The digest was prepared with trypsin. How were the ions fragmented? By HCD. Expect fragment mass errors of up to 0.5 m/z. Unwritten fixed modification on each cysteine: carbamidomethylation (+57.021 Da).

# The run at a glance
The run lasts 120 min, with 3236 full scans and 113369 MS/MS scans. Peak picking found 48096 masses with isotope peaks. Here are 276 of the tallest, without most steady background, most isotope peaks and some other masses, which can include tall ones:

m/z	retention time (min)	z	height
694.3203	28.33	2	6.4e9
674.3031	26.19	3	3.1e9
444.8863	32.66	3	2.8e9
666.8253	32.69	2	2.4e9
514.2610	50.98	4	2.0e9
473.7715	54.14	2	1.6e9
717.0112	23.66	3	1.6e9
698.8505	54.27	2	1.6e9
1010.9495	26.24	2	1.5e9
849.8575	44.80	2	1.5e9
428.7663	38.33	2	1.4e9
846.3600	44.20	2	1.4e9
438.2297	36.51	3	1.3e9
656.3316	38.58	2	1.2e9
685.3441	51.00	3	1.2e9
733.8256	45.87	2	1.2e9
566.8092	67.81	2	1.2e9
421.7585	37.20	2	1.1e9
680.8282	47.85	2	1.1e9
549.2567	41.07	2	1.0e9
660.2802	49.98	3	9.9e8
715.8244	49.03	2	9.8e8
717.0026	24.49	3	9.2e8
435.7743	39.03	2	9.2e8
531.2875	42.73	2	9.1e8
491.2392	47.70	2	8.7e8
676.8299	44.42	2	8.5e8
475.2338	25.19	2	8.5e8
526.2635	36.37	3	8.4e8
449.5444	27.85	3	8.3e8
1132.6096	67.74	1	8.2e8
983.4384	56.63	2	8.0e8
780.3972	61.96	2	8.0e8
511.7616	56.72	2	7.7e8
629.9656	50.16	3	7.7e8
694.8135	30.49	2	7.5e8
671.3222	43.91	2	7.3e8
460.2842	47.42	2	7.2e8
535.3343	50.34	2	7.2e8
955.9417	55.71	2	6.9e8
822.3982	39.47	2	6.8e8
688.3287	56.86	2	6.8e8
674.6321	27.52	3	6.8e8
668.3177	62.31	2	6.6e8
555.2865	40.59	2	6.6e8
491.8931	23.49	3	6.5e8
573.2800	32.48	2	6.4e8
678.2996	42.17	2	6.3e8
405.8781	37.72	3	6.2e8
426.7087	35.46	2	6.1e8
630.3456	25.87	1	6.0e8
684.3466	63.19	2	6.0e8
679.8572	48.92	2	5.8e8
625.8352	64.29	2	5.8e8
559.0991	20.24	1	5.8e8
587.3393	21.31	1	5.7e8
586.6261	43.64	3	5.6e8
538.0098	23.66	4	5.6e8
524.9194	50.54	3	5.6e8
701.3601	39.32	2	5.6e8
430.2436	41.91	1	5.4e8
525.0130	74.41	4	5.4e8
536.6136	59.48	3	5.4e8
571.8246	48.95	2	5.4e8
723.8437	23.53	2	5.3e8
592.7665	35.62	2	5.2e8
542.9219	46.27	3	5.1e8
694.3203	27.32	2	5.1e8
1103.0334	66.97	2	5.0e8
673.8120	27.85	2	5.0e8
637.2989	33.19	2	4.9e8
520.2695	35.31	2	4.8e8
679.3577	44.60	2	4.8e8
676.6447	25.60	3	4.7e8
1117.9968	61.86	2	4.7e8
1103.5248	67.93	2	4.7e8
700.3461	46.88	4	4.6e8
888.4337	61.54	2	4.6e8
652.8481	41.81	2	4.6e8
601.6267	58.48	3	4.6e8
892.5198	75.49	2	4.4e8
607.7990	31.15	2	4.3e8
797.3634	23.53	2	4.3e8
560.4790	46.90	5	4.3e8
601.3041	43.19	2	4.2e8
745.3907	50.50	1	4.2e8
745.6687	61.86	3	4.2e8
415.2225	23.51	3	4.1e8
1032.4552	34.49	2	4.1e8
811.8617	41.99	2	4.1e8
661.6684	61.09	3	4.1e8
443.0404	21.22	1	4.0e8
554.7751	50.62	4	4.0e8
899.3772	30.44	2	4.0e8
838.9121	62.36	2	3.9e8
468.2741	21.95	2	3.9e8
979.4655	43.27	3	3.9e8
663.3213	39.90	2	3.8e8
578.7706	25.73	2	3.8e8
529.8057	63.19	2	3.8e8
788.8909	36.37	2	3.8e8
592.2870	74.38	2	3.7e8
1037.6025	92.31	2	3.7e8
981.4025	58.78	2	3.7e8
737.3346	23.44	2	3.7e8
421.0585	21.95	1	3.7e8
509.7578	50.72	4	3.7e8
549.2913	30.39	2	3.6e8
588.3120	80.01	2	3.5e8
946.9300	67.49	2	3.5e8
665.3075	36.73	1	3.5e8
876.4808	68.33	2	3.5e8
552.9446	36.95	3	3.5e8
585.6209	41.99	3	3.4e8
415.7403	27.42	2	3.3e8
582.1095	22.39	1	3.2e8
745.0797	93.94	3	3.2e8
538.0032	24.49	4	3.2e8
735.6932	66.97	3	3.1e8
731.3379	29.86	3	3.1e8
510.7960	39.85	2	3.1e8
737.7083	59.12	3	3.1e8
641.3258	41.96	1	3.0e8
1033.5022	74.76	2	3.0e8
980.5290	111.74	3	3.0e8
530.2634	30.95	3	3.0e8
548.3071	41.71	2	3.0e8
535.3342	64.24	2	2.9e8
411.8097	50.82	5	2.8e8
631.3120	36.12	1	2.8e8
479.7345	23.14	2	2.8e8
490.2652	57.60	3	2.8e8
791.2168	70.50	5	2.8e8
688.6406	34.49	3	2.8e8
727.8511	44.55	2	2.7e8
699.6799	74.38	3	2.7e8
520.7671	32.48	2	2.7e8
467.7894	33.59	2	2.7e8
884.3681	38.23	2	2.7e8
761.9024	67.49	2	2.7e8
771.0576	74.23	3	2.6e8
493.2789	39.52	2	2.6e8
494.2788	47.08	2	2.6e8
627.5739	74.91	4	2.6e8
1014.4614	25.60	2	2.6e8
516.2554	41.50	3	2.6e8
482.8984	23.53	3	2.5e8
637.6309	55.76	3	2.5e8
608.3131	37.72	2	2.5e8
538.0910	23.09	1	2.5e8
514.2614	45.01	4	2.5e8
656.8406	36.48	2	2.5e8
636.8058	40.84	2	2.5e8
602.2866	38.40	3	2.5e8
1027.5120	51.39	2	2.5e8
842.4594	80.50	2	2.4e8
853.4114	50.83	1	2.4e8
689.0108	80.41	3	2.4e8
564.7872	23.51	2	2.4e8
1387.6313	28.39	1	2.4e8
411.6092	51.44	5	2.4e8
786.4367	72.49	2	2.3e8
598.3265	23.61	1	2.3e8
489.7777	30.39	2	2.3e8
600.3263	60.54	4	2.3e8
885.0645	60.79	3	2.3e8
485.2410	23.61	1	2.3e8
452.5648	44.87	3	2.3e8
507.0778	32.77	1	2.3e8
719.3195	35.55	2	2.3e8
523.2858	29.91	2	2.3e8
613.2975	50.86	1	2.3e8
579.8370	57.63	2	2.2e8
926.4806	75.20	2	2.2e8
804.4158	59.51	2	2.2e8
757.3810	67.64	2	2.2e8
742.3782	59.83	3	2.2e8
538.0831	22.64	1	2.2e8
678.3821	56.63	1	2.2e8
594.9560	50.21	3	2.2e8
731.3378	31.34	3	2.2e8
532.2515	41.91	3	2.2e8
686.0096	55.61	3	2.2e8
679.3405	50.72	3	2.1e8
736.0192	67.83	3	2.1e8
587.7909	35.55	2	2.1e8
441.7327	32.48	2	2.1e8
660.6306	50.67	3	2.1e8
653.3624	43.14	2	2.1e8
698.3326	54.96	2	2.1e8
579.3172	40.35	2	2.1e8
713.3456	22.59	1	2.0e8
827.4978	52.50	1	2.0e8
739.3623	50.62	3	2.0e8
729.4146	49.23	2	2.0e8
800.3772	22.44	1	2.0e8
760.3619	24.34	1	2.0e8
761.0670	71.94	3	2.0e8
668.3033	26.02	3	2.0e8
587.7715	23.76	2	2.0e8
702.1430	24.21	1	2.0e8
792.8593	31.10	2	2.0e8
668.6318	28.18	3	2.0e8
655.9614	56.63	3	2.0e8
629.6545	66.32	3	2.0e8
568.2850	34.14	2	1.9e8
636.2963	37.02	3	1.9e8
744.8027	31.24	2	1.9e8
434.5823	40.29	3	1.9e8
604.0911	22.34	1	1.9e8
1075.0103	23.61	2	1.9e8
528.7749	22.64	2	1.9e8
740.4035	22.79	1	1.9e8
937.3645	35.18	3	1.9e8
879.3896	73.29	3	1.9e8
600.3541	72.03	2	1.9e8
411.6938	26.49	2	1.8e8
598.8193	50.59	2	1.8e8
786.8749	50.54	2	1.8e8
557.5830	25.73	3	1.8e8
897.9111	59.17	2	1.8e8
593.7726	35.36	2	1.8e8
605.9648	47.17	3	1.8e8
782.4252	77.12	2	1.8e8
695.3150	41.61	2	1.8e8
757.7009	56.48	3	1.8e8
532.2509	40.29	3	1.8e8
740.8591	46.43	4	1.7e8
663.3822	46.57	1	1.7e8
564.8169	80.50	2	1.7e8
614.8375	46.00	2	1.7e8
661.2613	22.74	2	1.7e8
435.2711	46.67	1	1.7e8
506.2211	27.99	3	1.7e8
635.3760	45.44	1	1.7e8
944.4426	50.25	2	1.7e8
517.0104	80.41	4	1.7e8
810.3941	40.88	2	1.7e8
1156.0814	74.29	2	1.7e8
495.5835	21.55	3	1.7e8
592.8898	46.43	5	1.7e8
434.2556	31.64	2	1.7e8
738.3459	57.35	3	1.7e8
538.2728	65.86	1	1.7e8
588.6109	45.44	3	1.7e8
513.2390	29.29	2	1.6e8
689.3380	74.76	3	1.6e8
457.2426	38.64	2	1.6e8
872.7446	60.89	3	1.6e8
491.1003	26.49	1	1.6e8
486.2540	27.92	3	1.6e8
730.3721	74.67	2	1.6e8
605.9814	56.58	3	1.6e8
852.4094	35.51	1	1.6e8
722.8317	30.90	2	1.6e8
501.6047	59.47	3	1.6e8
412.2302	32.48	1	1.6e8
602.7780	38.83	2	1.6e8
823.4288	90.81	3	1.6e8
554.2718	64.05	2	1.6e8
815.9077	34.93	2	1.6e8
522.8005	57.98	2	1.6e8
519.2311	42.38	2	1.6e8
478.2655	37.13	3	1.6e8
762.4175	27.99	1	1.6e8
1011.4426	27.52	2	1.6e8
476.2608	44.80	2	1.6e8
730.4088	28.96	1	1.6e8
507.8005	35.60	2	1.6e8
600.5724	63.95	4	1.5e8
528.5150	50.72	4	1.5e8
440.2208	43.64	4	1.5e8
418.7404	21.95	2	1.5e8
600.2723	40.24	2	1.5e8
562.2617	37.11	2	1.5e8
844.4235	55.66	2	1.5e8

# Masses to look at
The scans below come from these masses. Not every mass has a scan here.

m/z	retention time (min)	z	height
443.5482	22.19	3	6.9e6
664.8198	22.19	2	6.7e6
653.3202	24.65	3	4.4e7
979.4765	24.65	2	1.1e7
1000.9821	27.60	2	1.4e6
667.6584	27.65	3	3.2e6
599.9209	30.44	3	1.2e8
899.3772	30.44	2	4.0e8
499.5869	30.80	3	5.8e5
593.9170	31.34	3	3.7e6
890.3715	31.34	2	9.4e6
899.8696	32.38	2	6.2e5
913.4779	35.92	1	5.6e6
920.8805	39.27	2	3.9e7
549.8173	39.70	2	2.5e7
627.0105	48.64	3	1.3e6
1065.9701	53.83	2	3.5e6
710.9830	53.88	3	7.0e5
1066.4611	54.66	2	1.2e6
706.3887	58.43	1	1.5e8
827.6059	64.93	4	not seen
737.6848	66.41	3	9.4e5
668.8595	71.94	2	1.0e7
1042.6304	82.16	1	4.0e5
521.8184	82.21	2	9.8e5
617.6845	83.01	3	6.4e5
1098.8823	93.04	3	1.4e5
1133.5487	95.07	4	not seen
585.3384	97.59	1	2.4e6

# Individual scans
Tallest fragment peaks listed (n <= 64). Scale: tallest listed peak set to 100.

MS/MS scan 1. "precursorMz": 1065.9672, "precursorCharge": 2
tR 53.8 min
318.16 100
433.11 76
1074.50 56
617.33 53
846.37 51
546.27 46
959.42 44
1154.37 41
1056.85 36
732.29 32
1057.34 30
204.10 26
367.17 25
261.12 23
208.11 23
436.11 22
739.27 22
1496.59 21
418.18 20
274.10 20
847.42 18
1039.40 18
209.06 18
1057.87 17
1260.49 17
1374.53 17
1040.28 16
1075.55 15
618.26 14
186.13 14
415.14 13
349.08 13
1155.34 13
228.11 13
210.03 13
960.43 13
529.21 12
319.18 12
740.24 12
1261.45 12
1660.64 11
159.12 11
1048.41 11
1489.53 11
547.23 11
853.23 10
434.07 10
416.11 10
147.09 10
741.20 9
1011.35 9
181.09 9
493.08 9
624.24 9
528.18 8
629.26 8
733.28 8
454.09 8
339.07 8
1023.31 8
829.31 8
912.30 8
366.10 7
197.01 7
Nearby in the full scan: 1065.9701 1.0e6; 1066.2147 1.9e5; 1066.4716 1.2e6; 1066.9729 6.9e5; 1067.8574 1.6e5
Fragment matches:
mz,ion
147.09,y1
159.12,imm(W)
186.13,y2-H2O
204.10,y2
208.11,b2-H2O
261.12,y3
318.16,y4
366.10,b4-H2O
367.17,b4-NH3
415.14,y5-H2O
433.11,y5
434.07,y5 isotope
454.09,b5-NH3
528.18,b6
529.21,y6-NH3
546.27,y6
547.23,y6 isotope
617.33,y7
618.26,y7 isotope
624.24,b7-H2O
732.29,y8
733.28,y8 isotope
739.27,b8-H2O
829.31,y9-NH3
846.37,y9
847.42,y9 isotope
853.23,b9-H2O
959.42,y10
960.43,y10 isotope
1039.40,b10-H2O
1056.85,precursor-H2O 2+
1074.50,y11
1075.55,y11 isotope
1154.37,b11-H2O
1155.34,b11-H2O isotope
1260.49,y12
1261.45,y12 isotope
1374.53,y13
1489.53,y14
1496.59,b14-H2O
1660.64,y16
Plausible peptides:
* QPGTSGNDNWDLNDALDGGGK, 99%

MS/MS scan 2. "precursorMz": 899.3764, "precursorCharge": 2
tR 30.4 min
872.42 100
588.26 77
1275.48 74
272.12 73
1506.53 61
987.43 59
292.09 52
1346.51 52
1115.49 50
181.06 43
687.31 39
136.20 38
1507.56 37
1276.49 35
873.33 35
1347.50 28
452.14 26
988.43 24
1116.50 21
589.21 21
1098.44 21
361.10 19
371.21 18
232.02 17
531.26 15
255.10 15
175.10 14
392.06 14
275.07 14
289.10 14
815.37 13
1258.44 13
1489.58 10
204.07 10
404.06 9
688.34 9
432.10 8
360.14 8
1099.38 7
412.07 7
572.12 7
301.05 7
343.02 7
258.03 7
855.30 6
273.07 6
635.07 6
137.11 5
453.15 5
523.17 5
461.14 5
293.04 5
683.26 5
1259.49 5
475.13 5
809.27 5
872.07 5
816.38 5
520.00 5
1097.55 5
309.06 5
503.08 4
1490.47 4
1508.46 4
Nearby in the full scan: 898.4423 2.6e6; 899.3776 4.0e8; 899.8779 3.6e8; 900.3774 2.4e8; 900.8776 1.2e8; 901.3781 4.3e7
Fragment matches:
mz,ion
175.10,y1
255.10,y2-NH3
272.12,y2
275.07,b2-NH3
292.09,b2
371.21,y3
452.14,b3
453.15,b3 isotope
523.17,b4
531.26,y4
588.26,y5
589.21,y5 isotope
683.26,b5
687.31,y6
688.34,y6 isotope
815.37,y7
816.38,y7 isotope
855.30,y8-NH3
872.42,y8
873.33,y8 isotope
987.43,y9
988.43,y9 isotope
1097.55,y10-H2O
1098.44,y10-NH3
1099.38,y10-NH3 isotope
1115.49,y10
1116.50,y10 isotope
1258.44,y11-NH3
1259.49,y11-NH3 isotope
1275.48,y11
1276.49,y11 isotope
1346.51,y12
1347.50,y12 isotope
1489.58,y13-NH3
1490.47,y13-NH3 isotope
1506.53,y13
1507.56,y13 isotope
Plausible peptides:
* YQCACQDGQVGCVPR, 99%

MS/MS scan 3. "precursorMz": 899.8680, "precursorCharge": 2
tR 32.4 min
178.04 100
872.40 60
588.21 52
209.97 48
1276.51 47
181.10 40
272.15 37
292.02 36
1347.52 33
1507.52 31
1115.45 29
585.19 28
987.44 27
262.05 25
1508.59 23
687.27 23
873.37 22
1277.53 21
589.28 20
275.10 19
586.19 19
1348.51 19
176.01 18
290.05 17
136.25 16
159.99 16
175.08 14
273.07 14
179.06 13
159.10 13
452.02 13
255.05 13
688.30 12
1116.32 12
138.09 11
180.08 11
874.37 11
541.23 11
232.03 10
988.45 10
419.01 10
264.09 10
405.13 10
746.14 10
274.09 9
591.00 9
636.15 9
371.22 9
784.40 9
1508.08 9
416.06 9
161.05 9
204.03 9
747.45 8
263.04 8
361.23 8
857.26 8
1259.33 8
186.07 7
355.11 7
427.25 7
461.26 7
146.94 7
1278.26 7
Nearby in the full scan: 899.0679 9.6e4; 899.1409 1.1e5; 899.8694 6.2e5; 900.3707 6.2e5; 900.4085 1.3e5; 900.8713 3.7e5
Relative to scan 2, the neutral mass is about 0.98 Da heavier. Shared peaks include scan 2's b3, y1, y2, y3, y5, y6, y8 and y9.
Fragment matches:
mz,ion
175.08,y1
255.05,y2-NH3
264.09,a2
272.15,y2
275.10,b2-NH3
292.02,b2
371.22,y3
452.02,b3
588.21,y5
589.28,y5 isotope
687.27,y6
688.30,y6 isotope
872.40,y8
873.37,y8 isotope
987.44,y9
988.45,y9 isotope
1259.33,y11-NH3
1276.51,y11
1277.53,y11 isotope
1347.52,y12
1348.51,y12 isotope
1507.52,y13
Plausible peptides:
* YQCACQ[Deamidated]DGQVGCVPR, 90%
* YQCACQDGQ[Deamidated]VGCVPR, 10%
The fragments leave the site open.

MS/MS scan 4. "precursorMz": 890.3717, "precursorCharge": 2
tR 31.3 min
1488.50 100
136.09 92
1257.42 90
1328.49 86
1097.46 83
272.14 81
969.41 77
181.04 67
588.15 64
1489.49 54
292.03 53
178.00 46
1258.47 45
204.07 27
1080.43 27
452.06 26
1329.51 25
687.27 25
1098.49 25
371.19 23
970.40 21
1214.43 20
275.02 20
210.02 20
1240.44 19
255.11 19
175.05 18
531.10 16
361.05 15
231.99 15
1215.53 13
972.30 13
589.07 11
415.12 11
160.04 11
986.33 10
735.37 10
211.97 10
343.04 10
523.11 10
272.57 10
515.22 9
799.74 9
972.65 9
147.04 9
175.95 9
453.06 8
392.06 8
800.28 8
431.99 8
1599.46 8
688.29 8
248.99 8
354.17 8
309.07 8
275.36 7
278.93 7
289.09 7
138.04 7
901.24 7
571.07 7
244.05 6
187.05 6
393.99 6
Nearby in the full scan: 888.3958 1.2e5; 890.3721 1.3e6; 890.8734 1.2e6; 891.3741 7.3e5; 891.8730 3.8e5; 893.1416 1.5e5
Against scan 2, the neutral mass is about 18.01 Da lighter. Shared peaks include scan 2's b3, b4, y1, y2, y3, y4, y5 and y6. Shifted by that mass: that scan's y9 to 969.41, y10 to 1097.46, y11 to 1257.42, y12 to 1328.49, y13 to 1488.50.
Fragment matches:
mz,ion
175.05,y1
255.11,y2-NH3
272.14,y2
275.02,b2-NH3
292.03,b2
354.17,y3-NH3
371.19,y3
452.06,b3
453.06,b3 isotope
523.11,b4
531.10,y4
571.07,y5-NH3
588.15,y5
589.07,y5 isotope
687.27,y6
688.29,y6 isotope
799.74,y14-H2O 2+
969.41,y9
970.40,y9 isotope
1080.43,y10-NH3
1097.46,y10
1098.49,y10 isotope
1240.44,y11-NH3
1257.42,y11
1258.47,y11 isotope
1328.49,y12
1329.51,y12 isotope
1488.50,y13
1489.49,y13 isotope
1599.46,y14-NH3
Plausible peptides:
* YQCACQD[Dehydrated]GQVGCVPR, 85%

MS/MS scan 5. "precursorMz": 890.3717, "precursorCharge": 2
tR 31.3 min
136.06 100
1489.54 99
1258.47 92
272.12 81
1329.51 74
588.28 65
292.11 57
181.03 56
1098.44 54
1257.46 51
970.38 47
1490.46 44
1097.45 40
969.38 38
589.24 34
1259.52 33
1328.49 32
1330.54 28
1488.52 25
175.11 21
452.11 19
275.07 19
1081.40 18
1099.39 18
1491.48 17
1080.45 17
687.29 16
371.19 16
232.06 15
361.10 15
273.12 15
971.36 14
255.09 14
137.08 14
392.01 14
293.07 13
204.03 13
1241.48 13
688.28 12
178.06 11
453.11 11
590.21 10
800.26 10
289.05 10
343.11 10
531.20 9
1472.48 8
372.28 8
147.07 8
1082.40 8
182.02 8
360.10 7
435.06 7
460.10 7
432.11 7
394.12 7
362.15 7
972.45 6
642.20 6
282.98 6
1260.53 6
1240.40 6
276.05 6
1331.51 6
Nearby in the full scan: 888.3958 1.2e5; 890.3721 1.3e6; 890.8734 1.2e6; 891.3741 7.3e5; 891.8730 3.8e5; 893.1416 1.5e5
Same precursor as scan 4 and at about the same time. The peaks in common include scan 4's y4, y5, y6, y9, y10, y11, y12 and y13.
Fragment matches:
mz,ion
175.11,y1
255.09,y2-NH3
272.12,y2
275.07,b2-NH3
292.11,b2
371.19,y3
435.06,b3-NH3
452.11,b3
531.20,y4
588.28,y5
589.24,y5 isotope
687.29,y6
969.38,y9
1080.45,y10-NH3
1097.45,y10
1240.40,y11-NH3
1257.46,y11
1328.49,y12
1488.52,y13
Plausible peptides:
* YQCACQD[Dehydrated]GQVGCVPR, 85%

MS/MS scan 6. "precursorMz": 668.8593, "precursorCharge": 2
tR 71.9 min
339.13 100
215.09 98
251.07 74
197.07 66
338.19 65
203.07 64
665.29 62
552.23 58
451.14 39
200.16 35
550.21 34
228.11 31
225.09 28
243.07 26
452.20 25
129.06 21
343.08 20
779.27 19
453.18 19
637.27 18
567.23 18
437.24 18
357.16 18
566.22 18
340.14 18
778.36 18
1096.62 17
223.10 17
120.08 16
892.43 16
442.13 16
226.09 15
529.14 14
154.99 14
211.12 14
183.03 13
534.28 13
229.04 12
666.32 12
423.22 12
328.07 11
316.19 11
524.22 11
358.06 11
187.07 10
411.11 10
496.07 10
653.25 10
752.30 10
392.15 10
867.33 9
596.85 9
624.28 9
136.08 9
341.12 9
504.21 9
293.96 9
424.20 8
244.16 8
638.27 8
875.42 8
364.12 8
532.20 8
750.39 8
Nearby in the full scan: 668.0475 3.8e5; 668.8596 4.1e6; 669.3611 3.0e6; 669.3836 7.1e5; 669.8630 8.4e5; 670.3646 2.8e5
Fragment matches:
mz,ion
203.07,y2
215.09,a2
225.09,b2-H2O
243.07,b2
316.19,y3
339.13,b3-H2O
357.16,b3
442.13,a4
453.18,y4 or b4-NH3
566.22,y5
567.23,b5-H2O
653.25,y6
752.30,y7
867.33,y8
Plausible peptides:
* ELNLDVSIHLPS, 99%

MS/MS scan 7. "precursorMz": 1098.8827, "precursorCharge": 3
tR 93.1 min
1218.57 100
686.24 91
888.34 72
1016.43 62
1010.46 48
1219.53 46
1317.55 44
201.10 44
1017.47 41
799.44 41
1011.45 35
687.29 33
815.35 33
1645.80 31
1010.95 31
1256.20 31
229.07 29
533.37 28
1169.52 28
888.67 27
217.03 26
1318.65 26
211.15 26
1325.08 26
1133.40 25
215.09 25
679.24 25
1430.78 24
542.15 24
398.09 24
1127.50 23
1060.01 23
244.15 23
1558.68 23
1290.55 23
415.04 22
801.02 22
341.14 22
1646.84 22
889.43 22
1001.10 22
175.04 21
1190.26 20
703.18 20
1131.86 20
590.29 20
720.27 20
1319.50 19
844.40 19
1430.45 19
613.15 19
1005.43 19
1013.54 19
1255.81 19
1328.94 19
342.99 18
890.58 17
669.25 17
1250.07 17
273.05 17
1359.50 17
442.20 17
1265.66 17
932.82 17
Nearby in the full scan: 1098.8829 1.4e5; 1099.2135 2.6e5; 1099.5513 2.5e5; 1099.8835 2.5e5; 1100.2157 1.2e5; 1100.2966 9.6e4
Fragment matches:
mz,ion
175.04,y1
201.10,a2
211.15,b2-H2O
229.07,b2
686.24,b15-H2O 2+
815.35,a9
888.34,y7
932.82,b19 2+
1010.46,y18 2+
1016.43,y8
1017.47,y8 isotope
1060.01,y19 2+
1133.40,y20 2+
1169.52,y21 2+
1218.57,y10
1219.53,y10 isotope
1290.55,y24 2+
1317.55,y11
1318.65,y11 isotope
1359.50,b27 2+
1430.78,y12
1558.68,y13
1645.80,y14
1646.84,y14 isotope
Plausible peptides:
* EVVDTNGAGDAFVGGFLSQLVSDKPLTECIR, 99%

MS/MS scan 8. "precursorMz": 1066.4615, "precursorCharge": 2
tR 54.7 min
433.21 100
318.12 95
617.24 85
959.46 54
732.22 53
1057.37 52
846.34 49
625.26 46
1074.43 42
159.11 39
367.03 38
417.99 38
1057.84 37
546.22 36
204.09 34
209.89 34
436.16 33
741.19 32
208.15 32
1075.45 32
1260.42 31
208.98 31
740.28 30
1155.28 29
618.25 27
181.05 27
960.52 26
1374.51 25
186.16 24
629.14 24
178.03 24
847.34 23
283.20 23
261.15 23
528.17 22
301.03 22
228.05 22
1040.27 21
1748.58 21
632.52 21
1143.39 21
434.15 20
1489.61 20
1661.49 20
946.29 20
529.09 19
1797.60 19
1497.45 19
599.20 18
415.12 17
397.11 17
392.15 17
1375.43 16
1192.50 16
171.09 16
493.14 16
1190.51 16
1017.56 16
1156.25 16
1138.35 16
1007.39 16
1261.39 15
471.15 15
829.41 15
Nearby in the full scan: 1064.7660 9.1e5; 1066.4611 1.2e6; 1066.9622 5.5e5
Against scan 1, the neutral mass is about 0.99 Da heavier. Shared peaks include that scan's y7, y8, y9, y10, y11, y12, y13 and y14.
Fragment matches:
mz,ion
159.11,imm(W)
186.16,y2-H2O
204.09,y2
208.15,b2-H2O
261.15,y3
283.20,b3
301.03,y4-NH3
318.12,y4
367.03,b4-NH3
415.12,y5-H2O
433.21,y5
434.15,y5 isotope
471.15,b5
528.17,b6
546.22,y6
599.20,y7-H2O
617.24,y7
618.25,y7 isotope
625.26,b7-H2O
732.22,y8
740.28,b8-H2O
741.19,b8-NH3
829.41,y9-NH3
846.34,y9
847.34,y9 isotope
959.46,y10
960.52,y10 isotope
1040.27,b10-H2O
1057.37,precursor-H2O 2+
1074.43,y11
1075.45,y11 isotope
1155.28,b11-H2O
1156.25,b11-H2O isotope
1260.42,y12
1261.39,y12 isotope
1374.51,y13
1375.43,y13 isotope
1489.61,y14
1497.45,b14-H2O
1748.58,y17
1797.60,b17-NH3
Plausible peptides:
* QPGTSGN[Deamidated]DNWDLNDALDGGGK, 80%
* QPGTSGNDN[Deamidated]WDLNDALDGGGK, 10%
The fragments leave the site open.

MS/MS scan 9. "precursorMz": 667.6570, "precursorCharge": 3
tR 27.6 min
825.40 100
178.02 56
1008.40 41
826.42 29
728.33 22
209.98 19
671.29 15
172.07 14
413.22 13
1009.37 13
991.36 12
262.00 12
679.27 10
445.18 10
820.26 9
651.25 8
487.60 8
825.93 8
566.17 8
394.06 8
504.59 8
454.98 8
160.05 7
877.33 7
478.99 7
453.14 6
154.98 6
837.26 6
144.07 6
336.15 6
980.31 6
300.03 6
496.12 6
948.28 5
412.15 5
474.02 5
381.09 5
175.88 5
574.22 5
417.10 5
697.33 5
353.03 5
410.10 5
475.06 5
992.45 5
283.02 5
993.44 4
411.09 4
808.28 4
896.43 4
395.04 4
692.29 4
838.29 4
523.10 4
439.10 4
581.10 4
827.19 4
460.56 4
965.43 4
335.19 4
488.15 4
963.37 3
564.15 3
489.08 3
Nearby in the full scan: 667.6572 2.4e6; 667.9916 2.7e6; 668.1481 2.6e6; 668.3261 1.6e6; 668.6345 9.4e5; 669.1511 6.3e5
Fragment matches:
mz,ion
144.07,a1
172.07,b1
283.02,b2-NH3
300.03,b2
336.15,y6 2+
410.10,b3-H2O
413.22,y8 2+
445.18,y4
574.22,y5
671.29,y6
728.33,y7
825.40,y8
877.33,b7-NH3
896.43,y9
991.36,b8-NH3
992.45,b8-NH3 isotope
1008.40,b8
1009.37,b8 isotope
Plausible peptides:
* [Carbamyl]-QQQQSHNNPAPGPEGQLK, 85%

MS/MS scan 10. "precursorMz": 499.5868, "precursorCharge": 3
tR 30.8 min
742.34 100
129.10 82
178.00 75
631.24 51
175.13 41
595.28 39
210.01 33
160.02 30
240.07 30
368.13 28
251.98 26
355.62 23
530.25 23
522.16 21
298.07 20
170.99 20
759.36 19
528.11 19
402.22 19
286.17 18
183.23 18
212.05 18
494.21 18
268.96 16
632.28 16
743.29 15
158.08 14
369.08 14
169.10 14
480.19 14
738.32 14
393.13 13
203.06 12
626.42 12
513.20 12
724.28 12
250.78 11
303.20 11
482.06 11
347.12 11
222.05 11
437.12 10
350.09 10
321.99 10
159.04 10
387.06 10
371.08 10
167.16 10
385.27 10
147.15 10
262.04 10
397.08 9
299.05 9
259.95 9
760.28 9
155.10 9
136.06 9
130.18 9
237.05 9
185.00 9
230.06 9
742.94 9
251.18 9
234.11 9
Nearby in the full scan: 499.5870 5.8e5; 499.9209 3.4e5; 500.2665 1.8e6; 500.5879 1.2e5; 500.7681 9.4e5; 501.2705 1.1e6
Fragment matches:
mz,ion
158.08,y1-NH3
175.13,y1
203.06,a2
303.20,y2
350.09,b3-H2O
368.13,b3
402.22,y3
513.20,y4-NH3
528.11,b4
530.25,y4
631.24,y5
632.28,y5 isotope
738.32,b6
742.34,y6-NH3
759.36,y6
760.28,y6 isotope
Plausible peptides:
* MVHCPIQTQVQR, 98%

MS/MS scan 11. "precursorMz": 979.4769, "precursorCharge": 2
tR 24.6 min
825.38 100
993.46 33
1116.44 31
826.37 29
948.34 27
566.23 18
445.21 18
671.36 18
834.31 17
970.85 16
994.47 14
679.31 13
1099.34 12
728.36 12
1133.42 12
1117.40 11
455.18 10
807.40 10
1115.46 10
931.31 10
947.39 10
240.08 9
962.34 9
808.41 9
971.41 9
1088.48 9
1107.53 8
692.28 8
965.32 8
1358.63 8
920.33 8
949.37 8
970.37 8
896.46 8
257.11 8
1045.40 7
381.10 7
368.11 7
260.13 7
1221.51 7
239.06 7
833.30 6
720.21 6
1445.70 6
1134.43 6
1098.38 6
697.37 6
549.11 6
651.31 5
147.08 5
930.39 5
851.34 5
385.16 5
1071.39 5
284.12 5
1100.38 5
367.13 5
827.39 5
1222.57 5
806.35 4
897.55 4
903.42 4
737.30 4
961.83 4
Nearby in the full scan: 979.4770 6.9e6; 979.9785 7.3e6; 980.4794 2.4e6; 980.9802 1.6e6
Against scan 9, this peptide measures about 43.01 Da lighter. Shared peaks include that scan's y4, y6, y7, y8 and y9. Shifted by that mass: that scan's b2 to 257.11, b8 to 965.32.
Fragment matches:
mz,ion
147.08,y1
239.06,b2-H2O
240.08,b2-NH3
257.11,b2
260.13,y2
367.13,b3-H2O
368.11,b3-NH3
385.16,b3
445.21,y4
671.36,y6
720.21,b6-NH3
728.36,y7
737.30,b6
807.40,y8-H2O
825.38,y8
826.37,y8 isotope
833.30,b7-H2O
834.31,b7-NH3
851.34,b7
896.46,y9
897.55,y9 isotope
947.39,b8-H2O
948.34,b8-NH3
949.37,b8-NH3 isotope
965.32,b8
970.37,precursor-H2O 2+
971.41,precursor-NH3 2+
993.46,y10
994.47,y10 isotope
1045.40,b9-NH3
1107.53,y11
1115.46,b10-H2O
1116.44,b10-NH3
1117.40,b10-NH3 isotope
1133.42,b10
1134.43,b10 isotope
1221.51,y12
1222.57,y12 isotope
1358.63,y13
1445.70,y14
Plausible peptides:
* QQQQSHNNPAPGPEGQLK, 99%

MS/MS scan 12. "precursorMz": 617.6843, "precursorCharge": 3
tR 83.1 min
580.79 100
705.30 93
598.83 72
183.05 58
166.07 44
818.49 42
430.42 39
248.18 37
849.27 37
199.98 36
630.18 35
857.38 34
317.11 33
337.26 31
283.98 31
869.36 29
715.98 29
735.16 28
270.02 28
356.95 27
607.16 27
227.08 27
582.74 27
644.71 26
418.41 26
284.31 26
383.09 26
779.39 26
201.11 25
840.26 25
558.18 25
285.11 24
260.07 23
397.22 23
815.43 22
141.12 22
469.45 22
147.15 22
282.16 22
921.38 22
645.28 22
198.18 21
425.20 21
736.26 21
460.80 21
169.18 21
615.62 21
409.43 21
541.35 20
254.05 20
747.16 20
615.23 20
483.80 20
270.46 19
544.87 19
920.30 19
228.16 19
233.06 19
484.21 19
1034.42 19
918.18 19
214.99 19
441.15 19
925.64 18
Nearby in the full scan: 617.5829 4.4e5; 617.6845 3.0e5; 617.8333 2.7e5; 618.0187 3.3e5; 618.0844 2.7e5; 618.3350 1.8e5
Fragment matches:
mz,ion
147.15,y1
166.07,b3 2+
260.07,y2
317.11,y3
425.20,b7 2+
430.42,y4
460.80,b8 2+
558.18,y5
615.62,y11 2+
705.30,y6
735.16,b6
818.49,y7 or y14 2+
849.27,b7
920.30,b8
Plausible peptides:
* KSNYELNAILFQLGIK, 99%

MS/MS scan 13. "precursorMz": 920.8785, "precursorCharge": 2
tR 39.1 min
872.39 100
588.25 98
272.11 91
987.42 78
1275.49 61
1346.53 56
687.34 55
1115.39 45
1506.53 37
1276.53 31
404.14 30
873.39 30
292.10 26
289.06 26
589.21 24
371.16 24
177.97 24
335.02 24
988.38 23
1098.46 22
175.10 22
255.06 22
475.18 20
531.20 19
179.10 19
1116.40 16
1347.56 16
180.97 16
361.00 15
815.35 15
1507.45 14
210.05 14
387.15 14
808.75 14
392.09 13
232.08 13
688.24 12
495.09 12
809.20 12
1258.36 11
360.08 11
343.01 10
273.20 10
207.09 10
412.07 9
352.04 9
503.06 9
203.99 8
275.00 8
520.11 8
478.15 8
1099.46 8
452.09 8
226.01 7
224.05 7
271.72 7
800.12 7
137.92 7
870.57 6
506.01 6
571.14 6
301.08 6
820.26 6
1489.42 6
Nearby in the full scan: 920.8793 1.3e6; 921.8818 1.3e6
Against scan 2, the neutral mass is about 43.00 Da heavier. Shared peaks include scan 2's y6, y7, y8, y9, y10, y11, y12 and y13. Shifted by that mass: that scan's b2 to 335.02, b3 to 495.09.
Fragment matches:
mz,ion
175.10,y1
207.09,b1
255.06,y2-NH3
272.11,y2
335.02,b2
371.16,y3
478.15,b3-NH3
495.09,b3
531.20,y4
571.14,y5-NH3
588.25,y5
589.21,y5 isotope
687.34,y6
688.24,y6 isotope
808.75,y14-H2O 2+
815.35,y7
872.39,y8
873.39,y8 isotope
987.42,y9
988.38,y9 isotope
1098.46,y10-NH3
1099.46,y10-NH3 isotope
1115.39,y10
1116.40,y10 isotope
1275.49,y11
1276.53,y11 isotope
1346.53,y12
1347.56,y12 isotope
1489.42,y13-NH3
1506.53,y13
1507.45,y13 isotope
Plausible peptides:
* [Carbamyl]-YQCACQDGQVGCVPR, 80%

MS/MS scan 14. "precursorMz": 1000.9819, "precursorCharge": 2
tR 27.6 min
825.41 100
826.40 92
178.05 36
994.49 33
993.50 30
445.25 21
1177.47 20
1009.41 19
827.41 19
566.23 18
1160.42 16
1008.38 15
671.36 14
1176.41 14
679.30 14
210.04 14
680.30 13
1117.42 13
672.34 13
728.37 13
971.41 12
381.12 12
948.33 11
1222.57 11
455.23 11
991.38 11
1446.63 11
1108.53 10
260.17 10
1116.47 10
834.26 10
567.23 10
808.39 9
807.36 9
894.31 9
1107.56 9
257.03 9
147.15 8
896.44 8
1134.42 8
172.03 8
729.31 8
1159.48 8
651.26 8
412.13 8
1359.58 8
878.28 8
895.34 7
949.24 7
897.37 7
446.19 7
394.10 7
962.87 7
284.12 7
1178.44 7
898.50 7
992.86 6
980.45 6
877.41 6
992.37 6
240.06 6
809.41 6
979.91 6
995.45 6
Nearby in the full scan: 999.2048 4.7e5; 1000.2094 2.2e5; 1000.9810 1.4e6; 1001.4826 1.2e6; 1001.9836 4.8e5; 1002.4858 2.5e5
Fragment matches:
mz,ion
147.15,y1
172.03,b1
260.17,y2
445.25,y4
446.19,y4 isotope
671.36,y6
728.37,y7
807.36,y8-H2O or b15 2+
808.39,y8-NH3
809.41,y8-NH3 isotope
825.41,y8
877.41,b7-NH3
894.31,b7
896.44,y9
980.45,a8
991.38,b8-NH3
992.37,b8-NH3 isotope
993.50,y10
1008.38,b8
1107.56,y11
1159.48,b10-NH3
1176.41,b10
Plausible peptides:
* [Carbamyl]-QQQQSHNNPAPGPEGQLK, 50%

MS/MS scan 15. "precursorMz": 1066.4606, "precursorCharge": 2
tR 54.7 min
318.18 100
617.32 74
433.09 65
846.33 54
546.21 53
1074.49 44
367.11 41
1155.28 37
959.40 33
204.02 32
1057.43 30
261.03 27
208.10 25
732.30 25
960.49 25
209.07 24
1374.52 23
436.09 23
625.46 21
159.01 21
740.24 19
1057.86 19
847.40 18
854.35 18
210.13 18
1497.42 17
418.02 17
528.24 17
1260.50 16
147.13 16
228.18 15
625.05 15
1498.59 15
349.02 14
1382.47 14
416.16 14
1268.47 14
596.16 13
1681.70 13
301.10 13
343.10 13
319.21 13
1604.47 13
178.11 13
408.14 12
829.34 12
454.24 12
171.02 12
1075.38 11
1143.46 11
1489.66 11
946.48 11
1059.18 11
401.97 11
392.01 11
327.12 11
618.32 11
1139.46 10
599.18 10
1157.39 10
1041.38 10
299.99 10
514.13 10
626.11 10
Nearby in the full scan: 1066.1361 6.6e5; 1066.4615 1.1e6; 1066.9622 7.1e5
Relative to scan 1, the neutral mass is about 0.99 Da heavier. Recurring here: scan 1's y7, y8, y9, y10, y11, y12, y13 and y14.
Fragment matches:
mz,ion
147.13,y1
159.01,imm(W)
204.02,y2
208.10,b2-H2O
261.03,y3
301.10,y4-NH3
318.18,y4
367.11,b4-NH3
416.16,y5-NH3
433.09,y5
454.24,b5-NH3
528.24,b6 or y6-H2O
546.21,y6
599.18,y7-H2O
617.32,y7
618.32,y7 isotope
732.30,y8
740.24,b8-H2O
829.34,y9-NH3
846.33,y9
847.40,y9 isotope
854.35,b9-H2O
959.40,y10
960.49,y10 isotope
1041.38,b10-NH3
1074.49,y11
1075.38,y11 isotope
1155.28,b11-H2O
1260.50,y12
1268.47,b12-H2O
1374.52,y13
1382.47,b13-H2O
1489.66,y14
1604.47,y15
1681.70,b16-H2O
Plausible peptides:
* QPGTSGN[Deamidated]DNWDLNDALDGGGK, 90%

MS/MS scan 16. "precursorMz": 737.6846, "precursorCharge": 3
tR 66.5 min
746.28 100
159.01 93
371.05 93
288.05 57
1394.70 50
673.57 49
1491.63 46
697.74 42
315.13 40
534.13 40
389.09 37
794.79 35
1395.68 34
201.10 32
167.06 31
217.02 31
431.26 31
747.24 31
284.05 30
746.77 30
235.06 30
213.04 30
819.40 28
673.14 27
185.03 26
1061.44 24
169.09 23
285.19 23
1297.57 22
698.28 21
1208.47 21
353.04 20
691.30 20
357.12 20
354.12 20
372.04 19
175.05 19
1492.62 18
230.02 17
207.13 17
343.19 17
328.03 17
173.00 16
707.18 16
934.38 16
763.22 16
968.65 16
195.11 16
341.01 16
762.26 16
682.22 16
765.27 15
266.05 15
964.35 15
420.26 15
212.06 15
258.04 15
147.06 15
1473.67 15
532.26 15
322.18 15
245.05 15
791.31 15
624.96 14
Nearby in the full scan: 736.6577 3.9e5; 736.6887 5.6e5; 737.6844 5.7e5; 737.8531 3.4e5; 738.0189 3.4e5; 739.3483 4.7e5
Fragment matches:
mz,ion
147.06,y1
159.01,b1
195.11,b3 2+
266.05,y2-H2O
284.05,y2
288.05,b2
371.05,b3-H2O
372.04,b3-H2O isotope
389.09,b3
431.26,y3
532.26,y8 2+
534.13,b4-H2O
691.30,y5
697.74,y11 2+
746.28,y12 2+
794.79,y13 2+
819.40,y6
934.38,y7
964.35,b16 2+
1061.44,b9
1297.57,y10
1394.70,y11
1395.68,y11 isotope
1491.63,y12
1492.62,y12 isotope
Plausible peptides:
* [Carbamyl]-DETYAPPPFSEDKFIFHK, 90%

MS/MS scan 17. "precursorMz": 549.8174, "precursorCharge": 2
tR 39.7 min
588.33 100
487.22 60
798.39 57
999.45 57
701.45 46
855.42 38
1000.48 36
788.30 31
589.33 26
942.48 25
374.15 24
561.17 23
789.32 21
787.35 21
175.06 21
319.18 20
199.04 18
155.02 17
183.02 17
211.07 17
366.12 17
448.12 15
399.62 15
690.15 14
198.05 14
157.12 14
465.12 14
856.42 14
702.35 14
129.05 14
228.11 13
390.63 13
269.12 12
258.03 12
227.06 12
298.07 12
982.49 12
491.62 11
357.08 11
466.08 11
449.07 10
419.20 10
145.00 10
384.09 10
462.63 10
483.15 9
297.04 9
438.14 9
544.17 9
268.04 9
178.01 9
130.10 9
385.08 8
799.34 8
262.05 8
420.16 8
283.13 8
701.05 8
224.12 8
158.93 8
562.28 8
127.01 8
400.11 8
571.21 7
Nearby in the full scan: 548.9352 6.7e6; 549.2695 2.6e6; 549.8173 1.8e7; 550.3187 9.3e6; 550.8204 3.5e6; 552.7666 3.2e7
Fragment matches:
mz,ion
129.05,a2
157.12,b2
175.06,y1
228.11,y2-H2O
283.13,b4-H2O
357.08,y3-NH3
374.15,y3
400.11,y7 2+
487.22,y4
571.21,y5-NH3
588.33,y5
589.33,y5 isotope
701.45,y6
702.35,y6 isotope
798.39,y7
799.34,y7 isotope
855.42,y8
856.42,y8 isotope
942.48,y9
982.49,y10-NH3
999.45,y10
1000.48,y10 isotope
Plausible peptides:
* VGSGPLTLQAR, 99%

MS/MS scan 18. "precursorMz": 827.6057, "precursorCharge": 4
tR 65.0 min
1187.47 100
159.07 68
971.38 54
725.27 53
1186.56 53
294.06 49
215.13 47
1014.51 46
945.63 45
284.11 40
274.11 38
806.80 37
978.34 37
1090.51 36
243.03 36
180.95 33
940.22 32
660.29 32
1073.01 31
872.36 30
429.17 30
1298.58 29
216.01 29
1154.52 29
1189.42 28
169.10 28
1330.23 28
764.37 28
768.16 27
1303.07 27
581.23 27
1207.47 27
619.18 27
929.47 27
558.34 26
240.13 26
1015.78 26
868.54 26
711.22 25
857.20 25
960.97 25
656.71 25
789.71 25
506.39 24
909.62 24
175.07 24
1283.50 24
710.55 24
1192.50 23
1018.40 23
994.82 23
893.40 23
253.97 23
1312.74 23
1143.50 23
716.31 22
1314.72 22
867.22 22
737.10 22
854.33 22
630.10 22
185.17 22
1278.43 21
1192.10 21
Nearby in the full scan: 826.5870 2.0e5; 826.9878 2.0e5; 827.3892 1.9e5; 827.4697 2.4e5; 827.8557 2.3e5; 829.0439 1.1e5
Fragment matches: none
Plausible peptides: no reliable match

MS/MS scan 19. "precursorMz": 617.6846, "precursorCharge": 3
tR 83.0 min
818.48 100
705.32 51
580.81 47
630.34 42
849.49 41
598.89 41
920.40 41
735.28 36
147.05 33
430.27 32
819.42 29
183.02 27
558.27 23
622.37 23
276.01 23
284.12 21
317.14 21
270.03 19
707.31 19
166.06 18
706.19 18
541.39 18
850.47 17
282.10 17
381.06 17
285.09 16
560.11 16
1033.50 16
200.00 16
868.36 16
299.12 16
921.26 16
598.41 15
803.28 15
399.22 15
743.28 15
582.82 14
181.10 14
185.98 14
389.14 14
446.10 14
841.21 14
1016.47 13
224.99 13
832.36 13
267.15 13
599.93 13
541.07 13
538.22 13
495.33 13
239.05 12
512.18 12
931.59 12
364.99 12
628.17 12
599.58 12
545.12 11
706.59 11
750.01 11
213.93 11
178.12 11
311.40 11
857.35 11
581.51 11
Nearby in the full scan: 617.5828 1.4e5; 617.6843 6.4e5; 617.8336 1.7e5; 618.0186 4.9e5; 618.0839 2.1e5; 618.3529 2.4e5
Same precursor as scan 12 and at about the same time. The peaks in common include that scan's b6, b7, b8, y1, y3, y4, y5 and y6.
Fragment matches:
mz,ion
147.05,y1
299.12,y3-H2O
317.14,y3
430.27,y4
558.27,y5
622.37,b5
705.32,y6
706.19,y6 isotope
707.31,a6
735.28,b6
818.48,y7
819.42,y7 isotope
832.36,b7-NH3
849.49,b7
850.47,b7 isotope
920.40,b8
921.26,b8 isotope
931.59,y8
1033.50,b9
Plausible peptides:
* KSNYELNAILFQLGIK, 99%

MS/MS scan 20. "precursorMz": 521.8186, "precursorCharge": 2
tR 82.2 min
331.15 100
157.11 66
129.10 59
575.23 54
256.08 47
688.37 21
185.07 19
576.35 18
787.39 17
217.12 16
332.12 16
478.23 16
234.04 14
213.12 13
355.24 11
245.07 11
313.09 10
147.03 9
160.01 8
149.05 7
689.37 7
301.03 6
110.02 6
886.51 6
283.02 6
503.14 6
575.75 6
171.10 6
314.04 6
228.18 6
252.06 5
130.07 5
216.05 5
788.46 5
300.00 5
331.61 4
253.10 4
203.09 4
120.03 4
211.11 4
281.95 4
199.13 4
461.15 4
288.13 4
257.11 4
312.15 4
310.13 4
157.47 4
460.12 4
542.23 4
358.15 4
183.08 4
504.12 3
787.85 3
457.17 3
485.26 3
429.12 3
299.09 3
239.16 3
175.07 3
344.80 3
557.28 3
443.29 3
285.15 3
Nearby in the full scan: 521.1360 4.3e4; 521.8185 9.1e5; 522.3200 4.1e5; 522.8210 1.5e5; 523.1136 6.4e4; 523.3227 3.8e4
Fragment matches:
mz,ion
120.03,imm(F)
129.10,a1
147.03,y1
157.11,b1
216.05,y2-H2O
217.12,y2-NH3
228.18,a2
234.04,y2
256.08,b2
288.13,y5 2+
313.09,y3-H2O
331.15,y3
355.24,b3
460.12,y4-H2O
461.15,y4-NH3
478.23,y4
557.28,y5-H2O
575.23,y5
688.37,y6
689.37,y6 isotope
787.39,y7
886.51,y8
Plausible peptides:
* [Carbamyl]-LVVLPFPSK, 90%

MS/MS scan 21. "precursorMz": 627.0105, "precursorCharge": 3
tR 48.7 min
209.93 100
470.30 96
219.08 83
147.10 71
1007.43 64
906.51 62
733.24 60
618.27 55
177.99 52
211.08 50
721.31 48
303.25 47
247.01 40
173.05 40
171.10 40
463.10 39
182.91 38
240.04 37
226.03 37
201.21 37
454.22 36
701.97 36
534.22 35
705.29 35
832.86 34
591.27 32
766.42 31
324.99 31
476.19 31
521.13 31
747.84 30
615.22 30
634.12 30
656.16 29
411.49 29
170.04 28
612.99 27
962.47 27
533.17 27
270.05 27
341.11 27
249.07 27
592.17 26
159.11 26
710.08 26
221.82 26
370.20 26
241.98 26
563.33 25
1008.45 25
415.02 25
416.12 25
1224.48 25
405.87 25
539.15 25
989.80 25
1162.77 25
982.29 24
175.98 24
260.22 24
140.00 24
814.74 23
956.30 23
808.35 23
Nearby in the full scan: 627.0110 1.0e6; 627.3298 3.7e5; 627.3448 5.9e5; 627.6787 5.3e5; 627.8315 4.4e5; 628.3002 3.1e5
Fragment matches:
mz,ion
147.10,y1
260.22,y2
454.22,y8 2+
470.30,y4
618.27,y11 2+
656.16,y6
705.29,b13 2+
906.51,y8
Plausible peptides:
* KEGETVTEVIHGEPIIK, 45%

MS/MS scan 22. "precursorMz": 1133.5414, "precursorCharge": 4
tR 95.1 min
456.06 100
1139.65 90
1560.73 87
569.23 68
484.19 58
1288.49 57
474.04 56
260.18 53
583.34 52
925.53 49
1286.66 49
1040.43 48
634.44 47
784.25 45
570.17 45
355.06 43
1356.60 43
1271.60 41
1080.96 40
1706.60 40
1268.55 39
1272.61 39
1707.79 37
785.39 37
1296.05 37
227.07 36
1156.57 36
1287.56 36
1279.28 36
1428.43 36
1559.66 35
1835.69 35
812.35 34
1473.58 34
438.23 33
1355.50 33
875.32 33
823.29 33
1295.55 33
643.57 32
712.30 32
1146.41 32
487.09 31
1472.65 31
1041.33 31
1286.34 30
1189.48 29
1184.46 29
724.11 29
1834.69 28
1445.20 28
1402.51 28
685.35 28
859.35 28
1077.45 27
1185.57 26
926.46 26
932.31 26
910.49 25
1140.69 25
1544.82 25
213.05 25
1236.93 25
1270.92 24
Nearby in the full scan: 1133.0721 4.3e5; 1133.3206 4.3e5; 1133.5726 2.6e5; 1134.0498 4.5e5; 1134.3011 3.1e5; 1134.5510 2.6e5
Fragment matches:
mz,ion
484.19,y4
583.34,y5
712.30,y6
1080.96,y18 2+
1156.57,b11-H2O
1189.48,y31-H2O 3+
1402.51,b26-H2O 2+
1473.58,y12
1560.73,y13
1835.69,y15
Plausible peptides:
* DTLM[Oxidation]ITGTPEVTCVVVNVGHDNPEVQFSWFVDDVEVHTAR at M+2, 80%

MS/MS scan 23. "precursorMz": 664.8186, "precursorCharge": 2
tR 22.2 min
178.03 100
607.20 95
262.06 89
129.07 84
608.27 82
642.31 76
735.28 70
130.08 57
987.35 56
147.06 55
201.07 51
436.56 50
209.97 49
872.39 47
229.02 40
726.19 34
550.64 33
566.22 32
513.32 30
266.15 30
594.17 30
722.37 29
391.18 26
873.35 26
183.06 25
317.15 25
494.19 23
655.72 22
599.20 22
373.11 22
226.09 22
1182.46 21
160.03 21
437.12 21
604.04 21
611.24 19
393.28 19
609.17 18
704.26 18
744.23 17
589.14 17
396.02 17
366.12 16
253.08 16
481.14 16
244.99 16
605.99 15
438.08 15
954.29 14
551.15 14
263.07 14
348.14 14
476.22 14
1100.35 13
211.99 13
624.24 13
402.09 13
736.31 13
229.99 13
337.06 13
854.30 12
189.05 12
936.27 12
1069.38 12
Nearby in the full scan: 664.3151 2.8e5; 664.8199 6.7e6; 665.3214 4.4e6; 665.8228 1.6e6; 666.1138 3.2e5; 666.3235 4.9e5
Fragment matches:
mz,ion
129.07,y1-H2O
147.06,y1
201.07,a2
229.02,b2
262.06,y2
373.11,y3-H2O
391.18,y3
436.56,y7 2+
494.19,y8 2+
550.64,y9 2+
594.17,b5
607.20,y5
655.72,precursor-H2O 2+
704.26,b6-H2O
722.37,b6
735.28,y6
736.31,y6 isotope
854.30,y7-H2O
872.39,y7
873.35,y7 isotope
987.35,y8
1100.35,y9
1182.46,b10
Plausible peptides:
* LDLDHKSEEDK, 99%

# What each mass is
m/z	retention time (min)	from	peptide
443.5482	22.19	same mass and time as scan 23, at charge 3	LDLDHKSEEDK
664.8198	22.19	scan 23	LDLDHKSEEDK
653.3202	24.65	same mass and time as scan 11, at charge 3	QQQQSHNNPAPGPEGQLK
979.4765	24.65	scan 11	QQQQSHNNPAPGPEGQLK
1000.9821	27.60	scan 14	[Carbamyl]-QQQQSHNNPAPGPEGQLK (only a guess)
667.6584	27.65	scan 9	[Carbamyl]-QQQQSHNNPAPGPEGQLK
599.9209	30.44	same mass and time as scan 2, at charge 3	YQCACQDGQVGCVPR
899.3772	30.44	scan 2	YQCACQDGQVGCVPR
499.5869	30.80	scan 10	MVHCPIQTQVQR
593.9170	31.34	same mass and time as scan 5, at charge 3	YQCACQD[Dehydrated]GQVGCVPR
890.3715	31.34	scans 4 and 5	YQCACQD[Dehydrated]GQVGCVPR
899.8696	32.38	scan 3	YQCACQ[Deamidated]DGQVGCVPR (site uncertain)
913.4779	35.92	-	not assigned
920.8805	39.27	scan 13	[Carbamyl]-YQCACQDGQVGCVPR (uncertain)
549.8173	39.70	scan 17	VGSGPLTLQAR
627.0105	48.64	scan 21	KEGETVTEVIHGEPIIK (only a guess)
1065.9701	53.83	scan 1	QPGTSGNDNWDLNDALDGGGK
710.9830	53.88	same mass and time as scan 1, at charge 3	QPGTSGNDNWDLNDALDGGGK
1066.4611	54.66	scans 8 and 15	QPGTSGN[Deamidated]DNWDLNDALDGGGK
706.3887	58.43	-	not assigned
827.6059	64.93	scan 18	not assigned
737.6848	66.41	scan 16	[Carbamyl]-DETYAPPPFSEDKFIFHK
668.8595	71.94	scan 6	ELNLDVSIHLPS
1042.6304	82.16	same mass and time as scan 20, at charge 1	[Carbamyl]-LVVLPFPSK
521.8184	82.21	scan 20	[Carbamyl]-LVVLPFPSK
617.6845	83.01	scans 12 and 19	KSNYELNAILFQLGIK
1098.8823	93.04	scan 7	EVVDTNGAGDAFVGGFLSQLVSDKPLTECIR
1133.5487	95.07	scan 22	DTLM[Oxidation]ITGTPEVTCVVVNVGHDNPEVQFSWFVDDVEVHTAR at M+2 (uncertain)
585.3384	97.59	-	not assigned